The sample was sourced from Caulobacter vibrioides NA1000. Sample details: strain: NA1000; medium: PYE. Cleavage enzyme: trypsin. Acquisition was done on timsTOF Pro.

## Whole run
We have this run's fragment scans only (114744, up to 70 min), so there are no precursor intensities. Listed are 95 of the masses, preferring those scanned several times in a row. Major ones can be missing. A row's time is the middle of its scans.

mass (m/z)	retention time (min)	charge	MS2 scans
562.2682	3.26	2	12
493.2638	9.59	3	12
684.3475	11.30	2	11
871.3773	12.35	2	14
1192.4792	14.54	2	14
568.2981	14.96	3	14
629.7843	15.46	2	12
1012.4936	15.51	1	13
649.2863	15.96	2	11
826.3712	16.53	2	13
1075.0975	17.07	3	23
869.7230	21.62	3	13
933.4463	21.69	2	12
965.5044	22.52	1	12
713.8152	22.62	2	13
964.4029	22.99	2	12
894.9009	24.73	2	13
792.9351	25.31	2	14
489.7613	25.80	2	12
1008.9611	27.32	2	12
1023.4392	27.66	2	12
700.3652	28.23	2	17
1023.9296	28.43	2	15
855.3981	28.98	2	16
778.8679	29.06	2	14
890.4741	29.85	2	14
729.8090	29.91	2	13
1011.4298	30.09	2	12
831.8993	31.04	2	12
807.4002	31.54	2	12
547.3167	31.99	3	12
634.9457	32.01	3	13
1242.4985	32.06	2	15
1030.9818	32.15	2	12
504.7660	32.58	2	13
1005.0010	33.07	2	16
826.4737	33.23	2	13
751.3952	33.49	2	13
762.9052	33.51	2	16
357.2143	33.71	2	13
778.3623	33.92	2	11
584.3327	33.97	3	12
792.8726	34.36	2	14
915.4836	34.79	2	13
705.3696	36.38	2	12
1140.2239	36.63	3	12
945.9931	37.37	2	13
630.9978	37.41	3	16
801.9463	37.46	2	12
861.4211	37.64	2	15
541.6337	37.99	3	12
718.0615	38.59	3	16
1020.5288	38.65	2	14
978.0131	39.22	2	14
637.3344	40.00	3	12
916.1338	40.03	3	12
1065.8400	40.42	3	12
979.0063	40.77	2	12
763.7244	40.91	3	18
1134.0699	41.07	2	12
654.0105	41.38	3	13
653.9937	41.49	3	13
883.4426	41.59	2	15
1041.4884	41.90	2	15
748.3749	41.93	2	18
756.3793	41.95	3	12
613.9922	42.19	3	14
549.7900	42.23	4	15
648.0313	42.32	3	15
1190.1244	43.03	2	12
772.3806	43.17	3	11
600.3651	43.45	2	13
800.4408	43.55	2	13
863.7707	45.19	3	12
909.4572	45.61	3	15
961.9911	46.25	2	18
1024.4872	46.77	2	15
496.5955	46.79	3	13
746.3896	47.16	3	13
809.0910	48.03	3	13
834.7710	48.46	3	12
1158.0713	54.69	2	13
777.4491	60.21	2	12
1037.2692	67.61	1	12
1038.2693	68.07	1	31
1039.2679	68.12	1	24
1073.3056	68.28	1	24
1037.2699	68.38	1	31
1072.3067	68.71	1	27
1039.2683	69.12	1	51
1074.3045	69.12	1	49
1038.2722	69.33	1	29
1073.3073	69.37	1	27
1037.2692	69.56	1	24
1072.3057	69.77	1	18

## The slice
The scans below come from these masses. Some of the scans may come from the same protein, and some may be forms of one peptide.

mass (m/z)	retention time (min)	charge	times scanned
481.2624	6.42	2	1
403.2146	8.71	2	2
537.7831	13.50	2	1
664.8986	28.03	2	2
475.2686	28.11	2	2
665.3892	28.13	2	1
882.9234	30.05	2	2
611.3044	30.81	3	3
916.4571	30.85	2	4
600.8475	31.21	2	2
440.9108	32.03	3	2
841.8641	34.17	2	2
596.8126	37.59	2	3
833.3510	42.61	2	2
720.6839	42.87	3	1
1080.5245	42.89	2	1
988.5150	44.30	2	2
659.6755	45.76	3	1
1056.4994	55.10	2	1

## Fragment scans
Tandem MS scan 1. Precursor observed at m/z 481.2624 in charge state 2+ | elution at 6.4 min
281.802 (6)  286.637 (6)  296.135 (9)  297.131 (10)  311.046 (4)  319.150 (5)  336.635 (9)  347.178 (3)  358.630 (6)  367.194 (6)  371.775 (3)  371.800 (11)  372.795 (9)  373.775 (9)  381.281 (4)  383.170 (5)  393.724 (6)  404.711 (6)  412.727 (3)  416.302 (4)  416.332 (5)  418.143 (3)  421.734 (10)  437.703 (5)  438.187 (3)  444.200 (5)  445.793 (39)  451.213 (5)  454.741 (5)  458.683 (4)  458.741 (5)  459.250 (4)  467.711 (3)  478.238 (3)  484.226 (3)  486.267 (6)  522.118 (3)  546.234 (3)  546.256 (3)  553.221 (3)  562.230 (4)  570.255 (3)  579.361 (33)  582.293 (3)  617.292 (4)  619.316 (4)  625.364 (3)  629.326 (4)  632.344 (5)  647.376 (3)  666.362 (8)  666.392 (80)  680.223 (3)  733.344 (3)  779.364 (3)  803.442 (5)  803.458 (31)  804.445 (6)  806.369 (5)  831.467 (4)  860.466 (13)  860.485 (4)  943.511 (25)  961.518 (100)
Peptide: TGHSYIKR (confidence 99%)
Protein: Phosphomannomutase/phosphoglucomutase (CCNA_02347, A0A0H3CAF5)
Ions assigned: 416.302 = y3; 579.361 = y4; 666.392 = y5; 803.458 = y6; 860.466 = y7; 296.135 = b3; 383.170 = b4; 546.234 = b5; 393.724 = y6-17^2; 421.734 = y7-18^2; 961.518 = p

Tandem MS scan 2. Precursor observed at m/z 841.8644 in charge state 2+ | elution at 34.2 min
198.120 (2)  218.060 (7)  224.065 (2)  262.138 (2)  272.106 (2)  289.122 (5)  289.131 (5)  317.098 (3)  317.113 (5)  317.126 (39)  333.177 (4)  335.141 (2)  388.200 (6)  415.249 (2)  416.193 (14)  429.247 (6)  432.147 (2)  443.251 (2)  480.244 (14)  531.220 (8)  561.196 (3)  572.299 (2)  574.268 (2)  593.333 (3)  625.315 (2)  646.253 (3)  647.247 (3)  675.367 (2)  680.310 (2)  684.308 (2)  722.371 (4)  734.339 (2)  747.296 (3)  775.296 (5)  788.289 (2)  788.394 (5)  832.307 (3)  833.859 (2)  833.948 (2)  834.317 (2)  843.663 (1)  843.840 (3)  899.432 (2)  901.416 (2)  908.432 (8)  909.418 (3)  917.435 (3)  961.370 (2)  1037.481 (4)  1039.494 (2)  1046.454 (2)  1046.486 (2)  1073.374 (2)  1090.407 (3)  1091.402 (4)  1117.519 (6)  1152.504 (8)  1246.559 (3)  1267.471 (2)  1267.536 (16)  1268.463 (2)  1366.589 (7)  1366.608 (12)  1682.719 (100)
Peptide: C(cam)GVVDDEGEEIFADK (confidence 99%)
Protein: Phosphomannomutase/phosphoglucomutase (CCNA_02347, A0A0H3CAF5)
Ions assigned: 262.138 = y2; 333.177 = y3; 480.244 = y4; 593.333 = y5; 722.371 = y6; 908.432 = y8; 1037.481 = y9; 1152.504 = y10; 1267.536 = y11; 1366.608 = y12; 218.060 = b2; 317.126 = b3; 416.193 = b4; 531.220 = b5; 646.253 = b6; 775.296 = b7; 832.307 = b8; 961.370 = b9; 1090.407 = b10; 289.131 = a3; 388.200 = a4; 747.296 = a7; 1682.719 = p

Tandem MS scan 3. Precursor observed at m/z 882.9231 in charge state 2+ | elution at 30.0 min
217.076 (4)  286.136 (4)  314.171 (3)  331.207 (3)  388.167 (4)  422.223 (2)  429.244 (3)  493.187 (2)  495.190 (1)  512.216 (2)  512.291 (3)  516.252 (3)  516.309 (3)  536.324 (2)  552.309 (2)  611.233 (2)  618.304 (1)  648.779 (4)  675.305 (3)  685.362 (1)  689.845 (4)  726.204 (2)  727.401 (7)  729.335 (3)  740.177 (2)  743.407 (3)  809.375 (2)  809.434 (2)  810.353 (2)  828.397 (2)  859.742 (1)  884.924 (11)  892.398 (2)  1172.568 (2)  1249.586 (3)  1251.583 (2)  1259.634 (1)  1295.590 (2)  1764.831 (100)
Peptide: MGAQKPLTFGPDEMSR (confidence 60%); else something unlisted (confidence 40%)
Protein: Phosphomannomutase/phosphoglucomutase (CCNA_02347, A0A0H3CAF5), if the peptide is right
Ions assigned: 1249.586 = y11; 388.167 = b4; 516.252 = b5; 809.434 = b8-18; 1764.831 = p

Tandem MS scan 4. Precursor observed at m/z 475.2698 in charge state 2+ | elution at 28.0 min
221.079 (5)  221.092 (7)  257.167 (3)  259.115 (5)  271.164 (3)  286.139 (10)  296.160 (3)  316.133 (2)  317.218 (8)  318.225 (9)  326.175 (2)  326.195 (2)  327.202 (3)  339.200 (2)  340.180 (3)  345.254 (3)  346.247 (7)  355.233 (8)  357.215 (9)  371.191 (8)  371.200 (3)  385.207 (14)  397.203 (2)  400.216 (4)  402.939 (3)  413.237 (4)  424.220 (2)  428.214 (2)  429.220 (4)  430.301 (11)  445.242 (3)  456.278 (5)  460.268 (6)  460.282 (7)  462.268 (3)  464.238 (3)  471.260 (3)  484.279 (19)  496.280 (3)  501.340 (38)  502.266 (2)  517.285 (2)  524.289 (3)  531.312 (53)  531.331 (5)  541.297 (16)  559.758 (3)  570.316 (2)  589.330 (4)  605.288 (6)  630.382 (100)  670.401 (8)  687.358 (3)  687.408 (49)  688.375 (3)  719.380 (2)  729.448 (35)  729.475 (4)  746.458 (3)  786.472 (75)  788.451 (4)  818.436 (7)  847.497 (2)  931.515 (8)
Peptide: YGVVADVVK (confidence 99%)
Protein: Phosphomannomutase/phosphoglucomutase (CCNA_02347, A0A0H3CAF5)
Ions assigned: 345.254 = y3; 460.282 = y4; 531.312 = y5; 630.382 = y6; 729.448 = y7; 786.472 = y8; 221.092 = b2; 605.288 = b6; 286.139 = int(VAD); 327.202 = int(GVVA); 385.207 = int(VVAD)
Looks chimeric with: EMGEALGLK, 2+, precursor 474.25. Ions: 317.218 = y3; 430.301 = y4; 501.340 = y5; 687.408 = y7

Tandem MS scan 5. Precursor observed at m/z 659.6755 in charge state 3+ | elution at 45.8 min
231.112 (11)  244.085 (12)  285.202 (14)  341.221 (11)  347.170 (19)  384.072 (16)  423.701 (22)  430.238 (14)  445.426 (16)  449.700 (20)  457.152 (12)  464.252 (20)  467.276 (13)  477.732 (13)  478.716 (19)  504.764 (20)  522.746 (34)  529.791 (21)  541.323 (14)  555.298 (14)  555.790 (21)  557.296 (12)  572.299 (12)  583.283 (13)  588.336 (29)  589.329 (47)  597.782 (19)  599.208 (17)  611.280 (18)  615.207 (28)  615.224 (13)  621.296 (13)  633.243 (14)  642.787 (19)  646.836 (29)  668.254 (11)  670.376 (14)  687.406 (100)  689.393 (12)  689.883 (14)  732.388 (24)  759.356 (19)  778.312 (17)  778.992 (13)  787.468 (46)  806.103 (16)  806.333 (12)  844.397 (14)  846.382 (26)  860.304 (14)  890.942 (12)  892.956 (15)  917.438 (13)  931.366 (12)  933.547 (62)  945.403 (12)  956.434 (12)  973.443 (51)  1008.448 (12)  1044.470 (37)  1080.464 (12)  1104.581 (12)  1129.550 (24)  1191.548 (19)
Peptide: VIAAC(cam)GN(deam)GTAGAFVVEALQK (confidence 60%); else something unlisted (confidence 40%)
Protein: Phosphomannomutase/phosphoglucomutase (CCNA_02347, A0A0H3CAF5), if the peptide is right
Ions assigned: 588.336 = y5; 687.406 = y6; 933.547 = y8; 467.276 = y8^2; 973.443 = b11; 1191.548 = b13; 670.376 = y6-17; 347.170 = int(AGAF)

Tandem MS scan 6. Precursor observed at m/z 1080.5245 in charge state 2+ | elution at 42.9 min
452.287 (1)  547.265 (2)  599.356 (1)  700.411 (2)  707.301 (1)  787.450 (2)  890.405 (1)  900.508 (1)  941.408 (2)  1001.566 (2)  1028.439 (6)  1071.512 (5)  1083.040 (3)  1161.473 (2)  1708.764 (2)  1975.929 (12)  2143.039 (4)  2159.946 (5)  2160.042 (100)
Peptide: ALPVAFTSLTMSPHC(cam)GDEVK (confidence 99%)
Protein: Phosphomannomutase/phosphoglucomutase (CCNA_02347, A0A0H3CAF5)
Ions assigned: 547.265 = y5; 707.301 = y6; 941.408 = y8; 1028.439 = y9; 1708.764 = y15; 890.405 = y16^2; 1975.929 = y18; 452.287 = b5; 599.356 = b6; 700.411 = b7; 900.508 = b9; 1001.566 = b10; 1071.512 = p-18^2; 2160.042 = p

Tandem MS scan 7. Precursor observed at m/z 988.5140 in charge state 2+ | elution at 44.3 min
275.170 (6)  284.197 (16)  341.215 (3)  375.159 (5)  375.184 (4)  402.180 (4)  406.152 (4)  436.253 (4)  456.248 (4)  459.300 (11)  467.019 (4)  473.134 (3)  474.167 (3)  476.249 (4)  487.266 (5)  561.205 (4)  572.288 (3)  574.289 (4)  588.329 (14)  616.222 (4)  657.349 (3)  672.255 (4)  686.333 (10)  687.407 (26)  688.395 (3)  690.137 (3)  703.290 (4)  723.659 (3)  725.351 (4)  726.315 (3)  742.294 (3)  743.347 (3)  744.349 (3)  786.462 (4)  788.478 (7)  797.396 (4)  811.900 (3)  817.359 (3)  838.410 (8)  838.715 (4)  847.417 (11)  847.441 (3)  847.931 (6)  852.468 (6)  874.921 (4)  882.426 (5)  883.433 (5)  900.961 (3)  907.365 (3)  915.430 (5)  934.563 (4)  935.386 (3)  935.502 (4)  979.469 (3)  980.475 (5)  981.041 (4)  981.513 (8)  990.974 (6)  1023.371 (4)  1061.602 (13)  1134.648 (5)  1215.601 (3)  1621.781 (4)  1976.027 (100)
Peptide: VIAAC(cam)GNGTAGAFVVEALQK (confidence 99%)
Protein: Phosphomannomutase/phosphoglucomutase (CCNA_02347, A0A0H3CAF5)
Ions assigned: 275.170 = y2; 459.300 = y4; 588.329 = y5; 687.407 = y6; 786.462 = y7; 1061.602 = y10; 1621.781 = y16; 882.426 = y18^2; 284.197 = b3; 572.288 = b6; 686.333 = b7; 743.347 = b8; 915.430 = b10; 838.410 = y17-17^2; 725.351 = b8-18; 726.315 = b8-17; 1976.027 = p

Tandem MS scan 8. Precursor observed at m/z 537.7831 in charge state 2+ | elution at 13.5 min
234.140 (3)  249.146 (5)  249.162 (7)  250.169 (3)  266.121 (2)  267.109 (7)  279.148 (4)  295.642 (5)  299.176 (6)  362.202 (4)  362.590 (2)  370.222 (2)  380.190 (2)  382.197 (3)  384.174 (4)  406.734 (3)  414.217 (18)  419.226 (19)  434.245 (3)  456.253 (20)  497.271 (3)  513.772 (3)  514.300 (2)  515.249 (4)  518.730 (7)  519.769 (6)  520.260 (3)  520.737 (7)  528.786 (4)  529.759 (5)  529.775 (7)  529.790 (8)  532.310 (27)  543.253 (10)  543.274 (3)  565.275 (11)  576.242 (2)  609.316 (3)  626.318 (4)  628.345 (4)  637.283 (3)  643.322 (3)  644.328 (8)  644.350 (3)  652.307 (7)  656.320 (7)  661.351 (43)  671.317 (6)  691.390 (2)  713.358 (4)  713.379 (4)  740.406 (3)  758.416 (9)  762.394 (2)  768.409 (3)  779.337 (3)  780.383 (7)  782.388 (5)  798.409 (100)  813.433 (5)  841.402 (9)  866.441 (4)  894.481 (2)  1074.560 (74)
Peptide: YIHELGQSK (confidence 99%)
Protein: Phosphomannomutase/phosphoglucomutase (CCNA_02347, A0A0H3CAF5)
Ions assigned: 362.202 = y3; 419.226 = y4; 532.310 = y5; 661.351 = y6; 798.409 = y7; 456.253 = y8^2; 414.217 = b3; 543.253 = b4; 713.358 = b6; 514.300 = y5-18; 644.328 = y6-17; 894.481 = y8-17; 249.162 = a2; 528.786 = p-18^2; 1074.560 = p; 267.109 = int(HE); 380.190 = int(IHE)

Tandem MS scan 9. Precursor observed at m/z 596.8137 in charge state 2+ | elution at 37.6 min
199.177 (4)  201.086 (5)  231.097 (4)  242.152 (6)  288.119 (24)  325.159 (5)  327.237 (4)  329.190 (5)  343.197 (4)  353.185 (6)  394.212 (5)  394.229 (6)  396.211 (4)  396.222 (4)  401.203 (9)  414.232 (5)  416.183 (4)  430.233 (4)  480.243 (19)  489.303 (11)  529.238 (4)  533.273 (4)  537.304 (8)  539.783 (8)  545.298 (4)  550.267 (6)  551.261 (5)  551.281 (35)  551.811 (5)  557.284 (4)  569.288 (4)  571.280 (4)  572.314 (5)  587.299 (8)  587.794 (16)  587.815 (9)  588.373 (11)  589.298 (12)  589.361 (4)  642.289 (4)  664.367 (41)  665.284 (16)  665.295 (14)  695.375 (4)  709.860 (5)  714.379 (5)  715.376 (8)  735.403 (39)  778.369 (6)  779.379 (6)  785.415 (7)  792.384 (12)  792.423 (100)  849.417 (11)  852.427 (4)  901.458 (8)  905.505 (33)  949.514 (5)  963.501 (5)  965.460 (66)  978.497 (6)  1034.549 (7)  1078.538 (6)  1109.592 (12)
Peptide: SAELGALAGFEK (confidence 99%)
Protein: Phosphomannomutase/phosphoglucomutase (CCNA_02347, A0A0H3CAF5)
Ions assigned: 480.243 = y4; 551.281 = y5; 664.367 = y6; 735.403 = y7; 792.423 = y8; 905.505 = y9; 1034.549 = y10; 288.119 = b3; 401.203 = b4; 533.273 = y5-18; 695.375 = b8-18; 201.086 = int(AE)

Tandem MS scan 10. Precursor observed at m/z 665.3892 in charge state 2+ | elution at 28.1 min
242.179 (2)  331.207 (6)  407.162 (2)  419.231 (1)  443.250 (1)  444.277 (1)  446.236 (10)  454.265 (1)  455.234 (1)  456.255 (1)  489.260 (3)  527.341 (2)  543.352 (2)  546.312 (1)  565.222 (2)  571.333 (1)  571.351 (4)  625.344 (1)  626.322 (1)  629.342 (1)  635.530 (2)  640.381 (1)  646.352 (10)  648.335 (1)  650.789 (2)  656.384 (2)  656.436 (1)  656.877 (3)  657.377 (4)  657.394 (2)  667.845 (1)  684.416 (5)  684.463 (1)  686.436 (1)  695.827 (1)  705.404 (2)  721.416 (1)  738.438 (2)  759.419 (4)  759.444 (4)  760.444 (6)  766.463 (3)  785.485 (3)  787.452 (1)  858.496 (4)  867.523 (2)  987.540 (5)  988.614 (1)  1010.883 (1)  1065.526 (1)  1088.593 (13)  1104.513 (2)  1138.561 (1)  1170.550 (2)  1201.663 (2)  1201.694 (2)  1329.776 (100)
Peptide: KITEVITVN(deam)GVR (confidence 99%)
Protein: Phosphomannomutase/phosphoglucomutase (CCNA_02347, A0A0H3CAF5)
Ions assigned: 331.207 = y3; 446.236 = y4; 646.352 = y6; 759.444 = y7; 858.496 = y8; 987.540 = y9; 1088.593 = y10; 1201.694 = y11; 571.351 = b5; 684.416 = b6; 785.485 = b7; 454.265 = b4-18; 867.523 = b8-17; 543.352 = a5; 656.436 = a6; 656.384 = p-18^2; 656.877 = p-17^2; 1329.776 = p; 443.250 = int(ITEV); 657.377 = p-17^2 M+1

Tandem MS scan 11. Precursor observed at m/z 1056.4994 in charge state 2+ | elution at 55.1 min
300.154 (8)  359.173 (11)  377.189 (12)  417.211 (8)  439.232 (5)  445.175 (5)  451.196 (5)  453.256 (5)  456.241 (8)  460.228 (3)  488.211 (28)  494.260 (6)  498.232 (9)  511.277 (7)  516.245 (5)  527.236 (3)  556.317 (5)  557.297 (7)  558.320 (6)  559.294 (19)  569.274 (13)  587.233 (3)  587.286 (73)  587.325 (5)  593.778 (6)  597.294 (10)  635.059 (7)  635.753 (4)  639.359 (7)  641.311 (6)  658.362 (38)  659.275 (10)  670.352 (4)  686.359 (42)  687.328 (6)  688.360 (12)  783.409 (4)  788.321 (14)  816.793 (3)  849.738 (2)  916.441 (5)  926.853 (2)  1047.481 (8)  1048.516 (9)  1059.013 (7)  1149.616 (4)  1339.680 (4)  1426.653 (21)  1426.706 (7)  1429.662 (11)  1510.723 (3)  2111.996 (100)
Peptide: MGVAEVVPMDTDLDFTFPK (confidence 90%)
Protein: Phosphomannomutase/phosphoglucomutase (CCNA_02347, A0A0H3CAF5)
Ions assigned: 639.359 = y5; 1426.653 = y12; 359.173 = b4; 488.211 = b5; 587.286 = b6; 686.359 = b7; 783.409 = b8; 569.274 = b6-18; 559.294 = a6; 658.362 = a7; 1047.481 = p-18^2; 2111.996 = p; 300.154 = int(VAE); 445.175 = int(PMDT)

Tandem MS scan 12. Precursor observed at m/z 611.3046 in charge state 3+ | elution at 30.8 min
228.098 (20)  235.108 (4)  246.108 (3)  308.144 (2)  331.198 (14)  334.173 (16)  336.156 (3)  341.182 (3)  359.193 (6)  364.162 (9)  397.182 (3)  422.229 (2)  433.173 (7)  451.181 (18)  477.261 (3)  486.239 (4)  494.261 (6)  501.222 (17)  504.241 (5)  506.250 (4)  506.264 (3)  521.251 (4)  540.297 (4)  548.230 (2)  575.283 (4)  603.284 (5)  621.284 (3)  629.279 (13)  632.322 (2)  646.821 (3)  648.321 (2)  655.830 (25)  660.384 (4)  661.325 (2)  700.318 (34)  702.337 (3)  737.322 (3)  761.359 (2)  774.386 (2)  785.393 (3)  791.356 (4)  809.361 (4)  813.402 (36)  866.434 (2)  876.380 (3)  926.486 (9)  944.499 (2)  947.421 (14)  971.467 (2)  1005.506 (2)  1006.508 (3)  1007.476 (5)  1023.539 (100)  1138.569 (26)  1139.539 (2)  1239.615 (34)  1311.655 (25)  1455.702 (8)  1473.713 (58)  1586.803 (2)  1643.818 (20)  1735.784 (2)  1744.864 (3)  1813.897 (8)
Peptide: STGLYATDPILAQHGC(cam)K (confidence 99%)
Protein: Phosphomannomutase/phosphoglucomutase (CCNA_02347, A0A0H3CAF5)
Ions assigned: 364.162 = y3; 501.222 = y4; 629.279 = y5; 700.318 = y6; 813.402 = y7; 926.486 = y8; 1023.539 = y9; 1138.569 = y10; 1239.615 = y11; 655.830 = y12^2; 1473.713 = y13; 1586.803 = y14; 1643.818 = y15; 1744.864 = y16; 246.108 = b3; 359.193 = b4; 809.361 = b8; 1006.508 = y9-17; 646.821 = y12-18^2; 1455.702 = y13-18; 785.393 = y14-17^2; 228.098 = b3-18; 341.182 = b4-18; 504.241 = b5-18; 575.283 = b6-18; 791.356 = b8-18; 331.198 = a4; 235.108 = int(YA); 334.173 = int(GLY); 336.156 = int(YAT); 451.181 = int(YATD); 660.384 = int(PILAQH)

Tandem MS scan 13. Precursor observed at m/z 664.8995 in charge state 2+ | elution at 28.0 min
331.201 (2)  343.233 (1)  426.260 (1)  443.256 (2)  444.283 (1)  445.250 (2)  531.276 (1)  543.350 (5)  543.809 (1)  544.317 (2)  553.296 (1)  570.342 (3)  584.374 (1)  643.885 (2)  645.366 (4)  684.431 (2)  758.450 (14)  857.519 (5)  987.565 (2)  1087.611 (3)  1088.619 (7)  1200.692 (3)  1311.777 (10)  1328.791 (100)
Against scan 10, the neutral mass is about 0.98 Da lighter. Recurring here: that scan's b6. Shifted by that mass: that scan's y4 to 445.250, y6 to 645.366, y7 to 758.450, y8 to 857.519, y10 to 1087.611.
Peptide: KITEVITVNGVR (confidence 99%)
Protein: Phosphomannomutase/phosphoglucomutase (CCNA_02347, A0A0H3CAF5)
Ions assigned: 445.250 = y4; 544.317 = y5; 645.366 = y6; 758.450 = y7; 857.519 = y8; 1087.611 = y10; 1200.692 = y11; 343.233 = b3; 684.431 = b6; 1328.791 = p

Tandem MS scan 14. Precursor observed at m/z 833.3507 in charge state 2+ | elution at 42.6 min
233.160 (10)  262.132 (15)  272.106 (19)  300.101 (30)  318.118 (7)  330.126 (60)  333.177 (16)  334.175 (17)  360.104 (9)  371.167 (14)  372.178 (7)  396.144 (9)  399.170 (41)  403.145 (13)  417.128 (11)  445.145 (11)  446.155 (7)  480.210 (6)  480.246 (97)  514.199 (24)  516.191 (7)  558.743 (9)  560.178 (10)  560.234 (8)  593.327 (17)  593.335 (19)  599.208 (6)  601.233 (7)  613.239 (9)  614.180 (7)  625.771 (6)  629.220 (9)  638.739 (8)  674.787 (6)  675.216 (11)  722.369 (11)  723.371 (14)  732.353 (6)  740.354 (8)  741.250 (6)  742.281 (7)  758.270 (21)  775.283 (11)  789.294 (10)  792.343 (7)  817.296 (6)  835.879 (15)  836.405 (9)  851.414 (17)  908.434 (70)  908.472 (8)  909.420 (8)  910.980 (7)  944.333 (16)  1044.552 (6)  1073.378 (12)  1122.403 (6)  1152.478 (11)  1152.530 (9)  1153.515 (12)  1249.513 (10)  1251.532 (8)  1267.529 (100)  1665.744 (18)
Relative to scan 2, this peptide measures about 17.03 Da lighter. The peaks in common include scan 2's y3, y4, y5, y6, y8 and y11. Moved by the same mass: scan 2's b3 to 300.101, b4 to 399.170, b5 to 514.199, b6 to 629.220, b7 to 758.270.
Peptide: C(pyrocam)GVVDDEGEEIFADK (confidence 70%); else something unlisted (confidence 30%)
Protein: Phosphomannomutase/phosphoglucomutase (CCNA_02347, A0A0H3CAF5), if the peptide is right
Ions assigned: 333.177 = y3; 480.246 = y4; 593.327 = y5; 722.369 = y6; 851.414 = y7; 908.434 = y8; 1267.529 = y11; 300.101 = b3; 399.170 = b4; 514.199 = b5; 629.220 = b6; 758.270 = b7; 944.333 = b9; 1073.378 = b10; 1249.513 = y11-18; 674.787 = y12-18^2; 272.106 = a3; 601.233 = a6; 360.104 = int(DDE); 372.178 = int(EEI); 417.128 = int(DDEG)

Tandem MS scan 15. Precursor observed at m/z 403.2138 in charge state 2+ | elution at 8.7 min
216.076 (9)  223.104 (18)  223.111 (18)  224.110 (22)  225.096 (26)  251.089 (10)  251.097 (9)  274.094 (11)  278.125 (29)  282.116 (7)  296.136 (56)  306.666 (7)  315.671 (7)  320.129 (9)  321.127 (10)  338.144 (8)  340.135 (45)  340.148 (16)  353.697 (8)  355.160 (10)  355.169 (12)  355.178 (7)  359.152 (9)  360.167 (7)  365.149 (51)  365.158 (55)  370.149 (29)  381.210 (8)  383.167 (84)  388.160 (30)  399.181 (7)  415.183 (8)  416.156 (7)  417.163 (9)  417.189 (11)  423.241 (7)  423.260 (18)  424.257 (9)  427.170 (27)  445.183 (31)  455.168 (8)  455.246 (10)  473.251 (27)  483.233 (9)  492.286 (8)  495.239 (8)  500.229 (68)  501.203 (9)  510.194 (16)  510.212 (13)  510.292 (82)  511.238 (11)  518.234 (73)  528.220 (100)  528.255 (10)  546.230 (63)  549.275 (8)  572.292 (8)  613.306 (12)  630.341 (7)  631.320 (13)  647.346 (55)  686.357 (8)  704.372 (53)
Relative to scan 1, the neutral mass is about 156.10 Da lighter. The peaks in common include scan 1's b3, b4 and b5. Moved by the same mass: that scan's y4 to 423.260 (y3 here), y5 to 510.292 (y4 here), y6 to 647.346 (y5 here), y7 to 704.372 (y6 here).
Peptide: TGHSYIK (confidence 99%)
Protein: Phosphomannomutase/phosphoglucomutase (CCNA_02347, A0A0H3CAF5)
Ions assigned: 423.260 = y3; 510.292 = y4; 647.346 = y5; 704.372 = y6; 296.136 = b3; 383.167 = b4; 546.230 = b5; 492.286 = y4-18; 686.357 = y6-18; 278.125 = b3-18; 365.158 = b4-18; 528.220 = b5-18; 518.234 = a5; 370.149 = int(HSY-18); 388.160 = int(HSY); 445.183 = int(GHSY)

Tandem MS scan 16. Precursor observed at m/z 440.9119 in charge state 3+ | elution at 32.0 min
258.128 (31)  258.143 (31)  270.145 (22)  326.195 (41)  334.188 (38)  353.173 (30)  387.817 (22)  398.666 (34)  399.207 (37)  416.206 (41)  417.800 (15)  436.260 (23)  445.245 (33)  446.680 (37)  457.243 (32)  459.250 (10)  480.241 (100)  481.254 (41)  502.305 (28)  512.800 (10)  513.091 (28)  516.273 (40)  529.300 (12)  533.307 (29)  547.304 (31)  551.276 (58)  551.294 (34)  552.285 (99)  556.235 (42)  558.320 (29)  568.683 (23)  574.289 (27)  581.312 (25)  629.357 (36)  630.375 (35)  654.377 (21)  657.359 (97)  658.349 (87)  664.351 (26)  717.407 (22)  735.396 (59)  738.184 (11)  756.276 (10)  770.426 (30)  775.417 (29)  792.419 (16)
Against scan 9, this peptide measures about 128.10 Da heavier. Shared peaks include scan 9's y4, y5, y6, y7 and y8. Shifted by that mass: scan 9's b4 to 529.300 (b5 here).
Peptide: KSAELGALAGFEK (confidence 99%)
Protein: Phosphomannomutase/phosphoglucomutase (CCNA_02347, A0A0H3CAF5)
Ions assigned: 480.241 = y4; 551.276 = y5; 664.351 = y6; 735.396 = y7; 792.419 = y8; 416.206 = b4; 529.300 = b5; 657.359 = b7; 770.426 = b8; 258.143 = y2-18; 717.407 = y7-18; 270.145 = b3-17; 629.357 = a7

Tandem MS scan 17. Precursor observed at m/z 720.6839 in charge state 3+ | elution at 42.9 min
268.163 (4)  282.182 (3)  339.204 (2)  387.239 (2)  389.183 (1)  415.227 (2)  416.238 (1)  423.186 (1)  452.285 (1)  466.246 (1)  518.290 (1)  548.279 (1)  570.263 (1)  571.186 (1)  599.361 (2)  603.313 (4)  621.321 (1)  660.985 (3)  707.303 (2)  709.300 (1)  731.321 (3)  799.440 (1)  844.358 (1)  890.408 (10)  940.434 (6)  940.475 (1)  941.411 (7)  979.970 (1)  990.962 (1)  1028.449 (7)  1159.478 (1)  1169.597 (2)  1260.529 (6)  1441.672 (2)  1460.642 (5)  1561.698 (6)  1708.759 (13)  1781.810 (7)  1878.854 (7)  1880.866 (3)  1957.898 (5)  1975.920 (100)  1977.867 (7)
The same neutral mass as scan 6, in a different charge state and at about the same time. The peaks in common include scan 6's b5, b6, y6, y8, y9, y15, y16^2 and y18.
Peptide: ALPVAFTSLTMSPHC(cam)GDEVK (confidence 99%)
Protein: Phosphomannomutase/phosphoglucomutase (CCNA_02347, A0A0H3CAF5)
Ions assigned: 707.303 = y6; 844.358 = y7; 941.411 = y8; 1028.449 = y9; 1159.478 = y10; 1260.529 = y11; 1460.642 = y13; 1561.698 = y14; 1708.759 = y15; 890.408 = y16^2; 1878.854 = y17; 1975.920 = y18; 282.182 = b3; 452.285 = b5; 599.361 = b6; 1957.898 = y18-18; 979.970 = y18-17^2; 268.163 = int(PVA); 603.313 = int(PVAFTS)

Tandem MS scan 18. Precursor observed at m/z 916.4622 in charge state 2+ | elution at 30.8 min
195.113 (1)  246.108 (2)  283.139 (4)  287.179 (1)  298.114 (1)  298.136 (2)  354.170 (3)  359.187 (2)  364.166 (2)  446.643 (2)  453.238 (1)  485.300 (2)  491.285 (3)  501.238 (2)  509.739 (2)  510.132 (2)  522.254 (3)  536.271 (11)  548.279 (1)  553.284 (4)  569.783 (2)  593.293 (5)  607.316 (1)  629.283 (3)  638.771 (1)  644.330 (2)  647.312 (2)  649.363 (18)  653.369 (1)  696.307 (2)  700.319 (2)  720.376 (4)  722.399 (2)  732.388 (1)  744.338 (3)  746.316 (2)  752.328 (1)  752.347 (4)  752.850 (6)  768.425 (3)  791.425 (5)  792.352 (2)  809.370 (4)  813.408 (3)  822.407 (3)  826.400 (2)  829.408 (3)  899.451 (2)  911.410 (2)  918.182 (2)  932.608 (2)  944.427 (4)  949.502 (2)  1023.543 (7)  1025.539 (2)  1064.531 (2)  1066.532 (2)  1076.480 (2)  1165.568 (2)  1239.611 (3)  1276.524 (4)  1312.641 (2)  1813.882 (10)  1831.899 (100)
The same neutral mass as scan 12, at another charge and at about the same time. Shared peaks include scan 12's b4, b8, y3, y5, y6, y7, y9 and y11.
Peptide: STGLYATDPILAQHGC(cam)K (confidence 90%)
Protein: Phosphomannomutase/phosphoglucomutase (CCNA_02347, A0A0H3CAF5)
Ions assigned: 364.166 = y3; 629.283 = y5; 700.319 = y6; 813.408 = y7; 1023.543 = y9; 569.783 = y10^2; 1239.611 = y11; 822.407 = y15^2; 246.108 = b3; 359.187 = b4; 522.254 = b5; 593.293 = b6; 809.370 = b8; 647.312 = y12-17^2; 1831.899 = p

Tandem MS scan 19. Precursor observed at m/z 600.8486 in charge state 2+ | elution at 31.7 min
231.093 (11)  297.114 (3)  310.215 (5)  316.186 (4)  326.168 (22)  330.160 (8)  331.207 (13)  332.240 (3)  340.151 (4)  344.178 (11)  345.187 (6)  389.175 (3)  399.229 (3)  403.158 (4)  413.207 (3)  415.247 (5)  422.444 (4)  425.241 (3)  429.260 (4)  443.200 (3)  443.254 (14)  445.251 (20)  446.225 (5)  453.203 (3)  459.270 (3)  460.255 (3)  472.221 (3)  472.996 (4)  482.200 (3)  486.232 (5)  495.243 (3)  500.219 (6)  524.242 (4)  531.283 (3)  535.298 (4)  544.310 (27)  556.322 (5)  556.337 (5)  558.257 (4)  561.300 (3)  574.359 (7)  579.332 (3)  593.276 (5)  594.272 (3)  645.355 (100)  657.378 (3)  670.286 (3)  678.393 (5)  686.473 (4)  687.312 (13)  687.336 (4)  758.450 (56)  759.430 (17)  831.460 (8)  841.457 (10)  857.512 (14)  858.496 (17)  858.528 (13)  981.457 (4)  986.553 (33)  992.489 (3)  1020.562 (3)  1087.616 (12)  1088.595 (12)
Relative to scan 13, the neutral mass is about 128.10 Da lighter. The peaks in common include scan 13's y4, y5, y6, y7, y8 and y10. Moved by the same mass: that scan's b6 to 556.337 (b5 here).
Peptide: ITEVITVNGVR (confidence 99%)
Protein: Phosphomannomutase/phosphoglucomutase (CCNA_02347, A0A0H3CAF5)
Ions assigned: 331.207 = y3; 445.251 = y4; 544.310 = y5; 645.355 = y6; 758.450 = y7; 857.512 = y8; 429.260 = y8^2; 986.553 = y9; 1087.616 = y10; 344.178 = b3; 443.254 = b4; 556.337 = b5; 657.378 = b6; 535.298 = y10-18^2; 326.168 = b3-18; 425.241 = b4-18; 316.186 = a3

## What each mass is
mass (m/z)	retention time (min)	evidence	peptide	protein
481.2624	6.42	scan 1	TGHSYIKR	Phosphomannomutase/phosphoglucomutase (A0A0H3CAF5)
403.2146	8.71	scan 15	TGHSYIK	Phosphomannomutase/phosphoglucomutase (A0A0H3CAF5)
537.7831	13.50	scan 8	YIHELGQSK	Phosphomannomutase/phosphoglucomutase (A0A0H3CAF5)
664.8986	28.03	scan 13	KITEVITVNGVR	Phosphomannomutase/phosphoglucomutase (A0A0H3CAF5)
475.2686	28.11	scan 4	YGVVADVVK	Phosphomannomutase/phosphoglucomutase (A0A0H3CAF5)
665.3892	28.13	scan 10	KITEVITVN(deam)GVR	Phosphomannomutase/phosphoglucomutase (A0A0H3CAF5)
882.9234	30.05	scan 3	MGAQKPLTFGPDEMSR (uncertain)	Phosphomannomutase/phosphoglucomutase (A0A0H3CAF5), if the peptide is right
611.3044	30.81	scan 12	STGLYATDPILAQHGC(cam)K	Phosphomannomutase/phosphoglucomutase (A0A0H3CAF5)
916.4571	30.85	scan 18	STGLYATDPILAQHGC(cam)K	Phosphomannomutase/phosphoglucomutase (A0A0H3CAF5)
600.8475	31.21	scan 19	ITEVITVNGVR	Phosphomannomutase/phosphoglucomutase (A0A0H3CAF5)
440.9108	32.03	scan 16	KSAELGALAGFEK	Phosphomannomutase/phosphoglucomutase (A0A0H3CAF5)
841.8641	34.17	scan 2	C(cam)GVVDDEGEEIFADK	Phosphomannomutase/phosphoglucomutase (A0A0H3CAF5)
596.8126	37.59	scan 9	SAELGALAGFEK	Phosphomannomutase/phosphoglucomutase (A0A0H3CAF5)
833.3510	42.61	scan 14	C(pyrocam)GVVDDEGEEIFADK (uncertain)	Phosphomannomutase/phosphoglucomutase (A0A0H3CAF5), if the peptide is right
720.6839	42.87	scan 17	ALPVAFTSLTMSPHC(cam)GDEVK	Phosphomannomutase/phosphoglucomutase (A0A0H3CAF5)
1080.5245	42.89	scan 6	ALPVAFTSLTMSPHC(cam)GDEVK	Phosphomannomutase/phosphoglucomutase (A0A0H3CAF5)
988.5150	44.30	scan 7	VIAAC(cam)GNGTAGAFVVEALQK	Phosphomannomutase/phosphoglucomutase (A0A0H3CAF5)
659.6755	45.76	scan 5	VIAAC(cam)GN(deam)GTAGAFVVEALQK (uncertain)	Phosphomannomutase/phosphoglucomutase (A0A0H3CAF5), if the peptide is right
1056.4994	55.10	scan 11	MGVAEVVPMDTDLDFTFPK	Phosphomannomutase/phosphoglucomutase (A0A0H3CAF5)

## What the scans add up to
- Scans 1, 2, 4, 6, 7, 8, 9, 10, 11, 12, 13, 15, 16, 17, 18 and 19: 13 peptides of Phosphomannomutase/phosphoglucomutase (CCNA_02347, A0A0H3CAF5). These scans cover residues 55-63, 191-229, 265-279, 303-319, 325-345, 387-415 and 431-442 of its 498 residues. Scans 3, 5 and 14 may belong here too.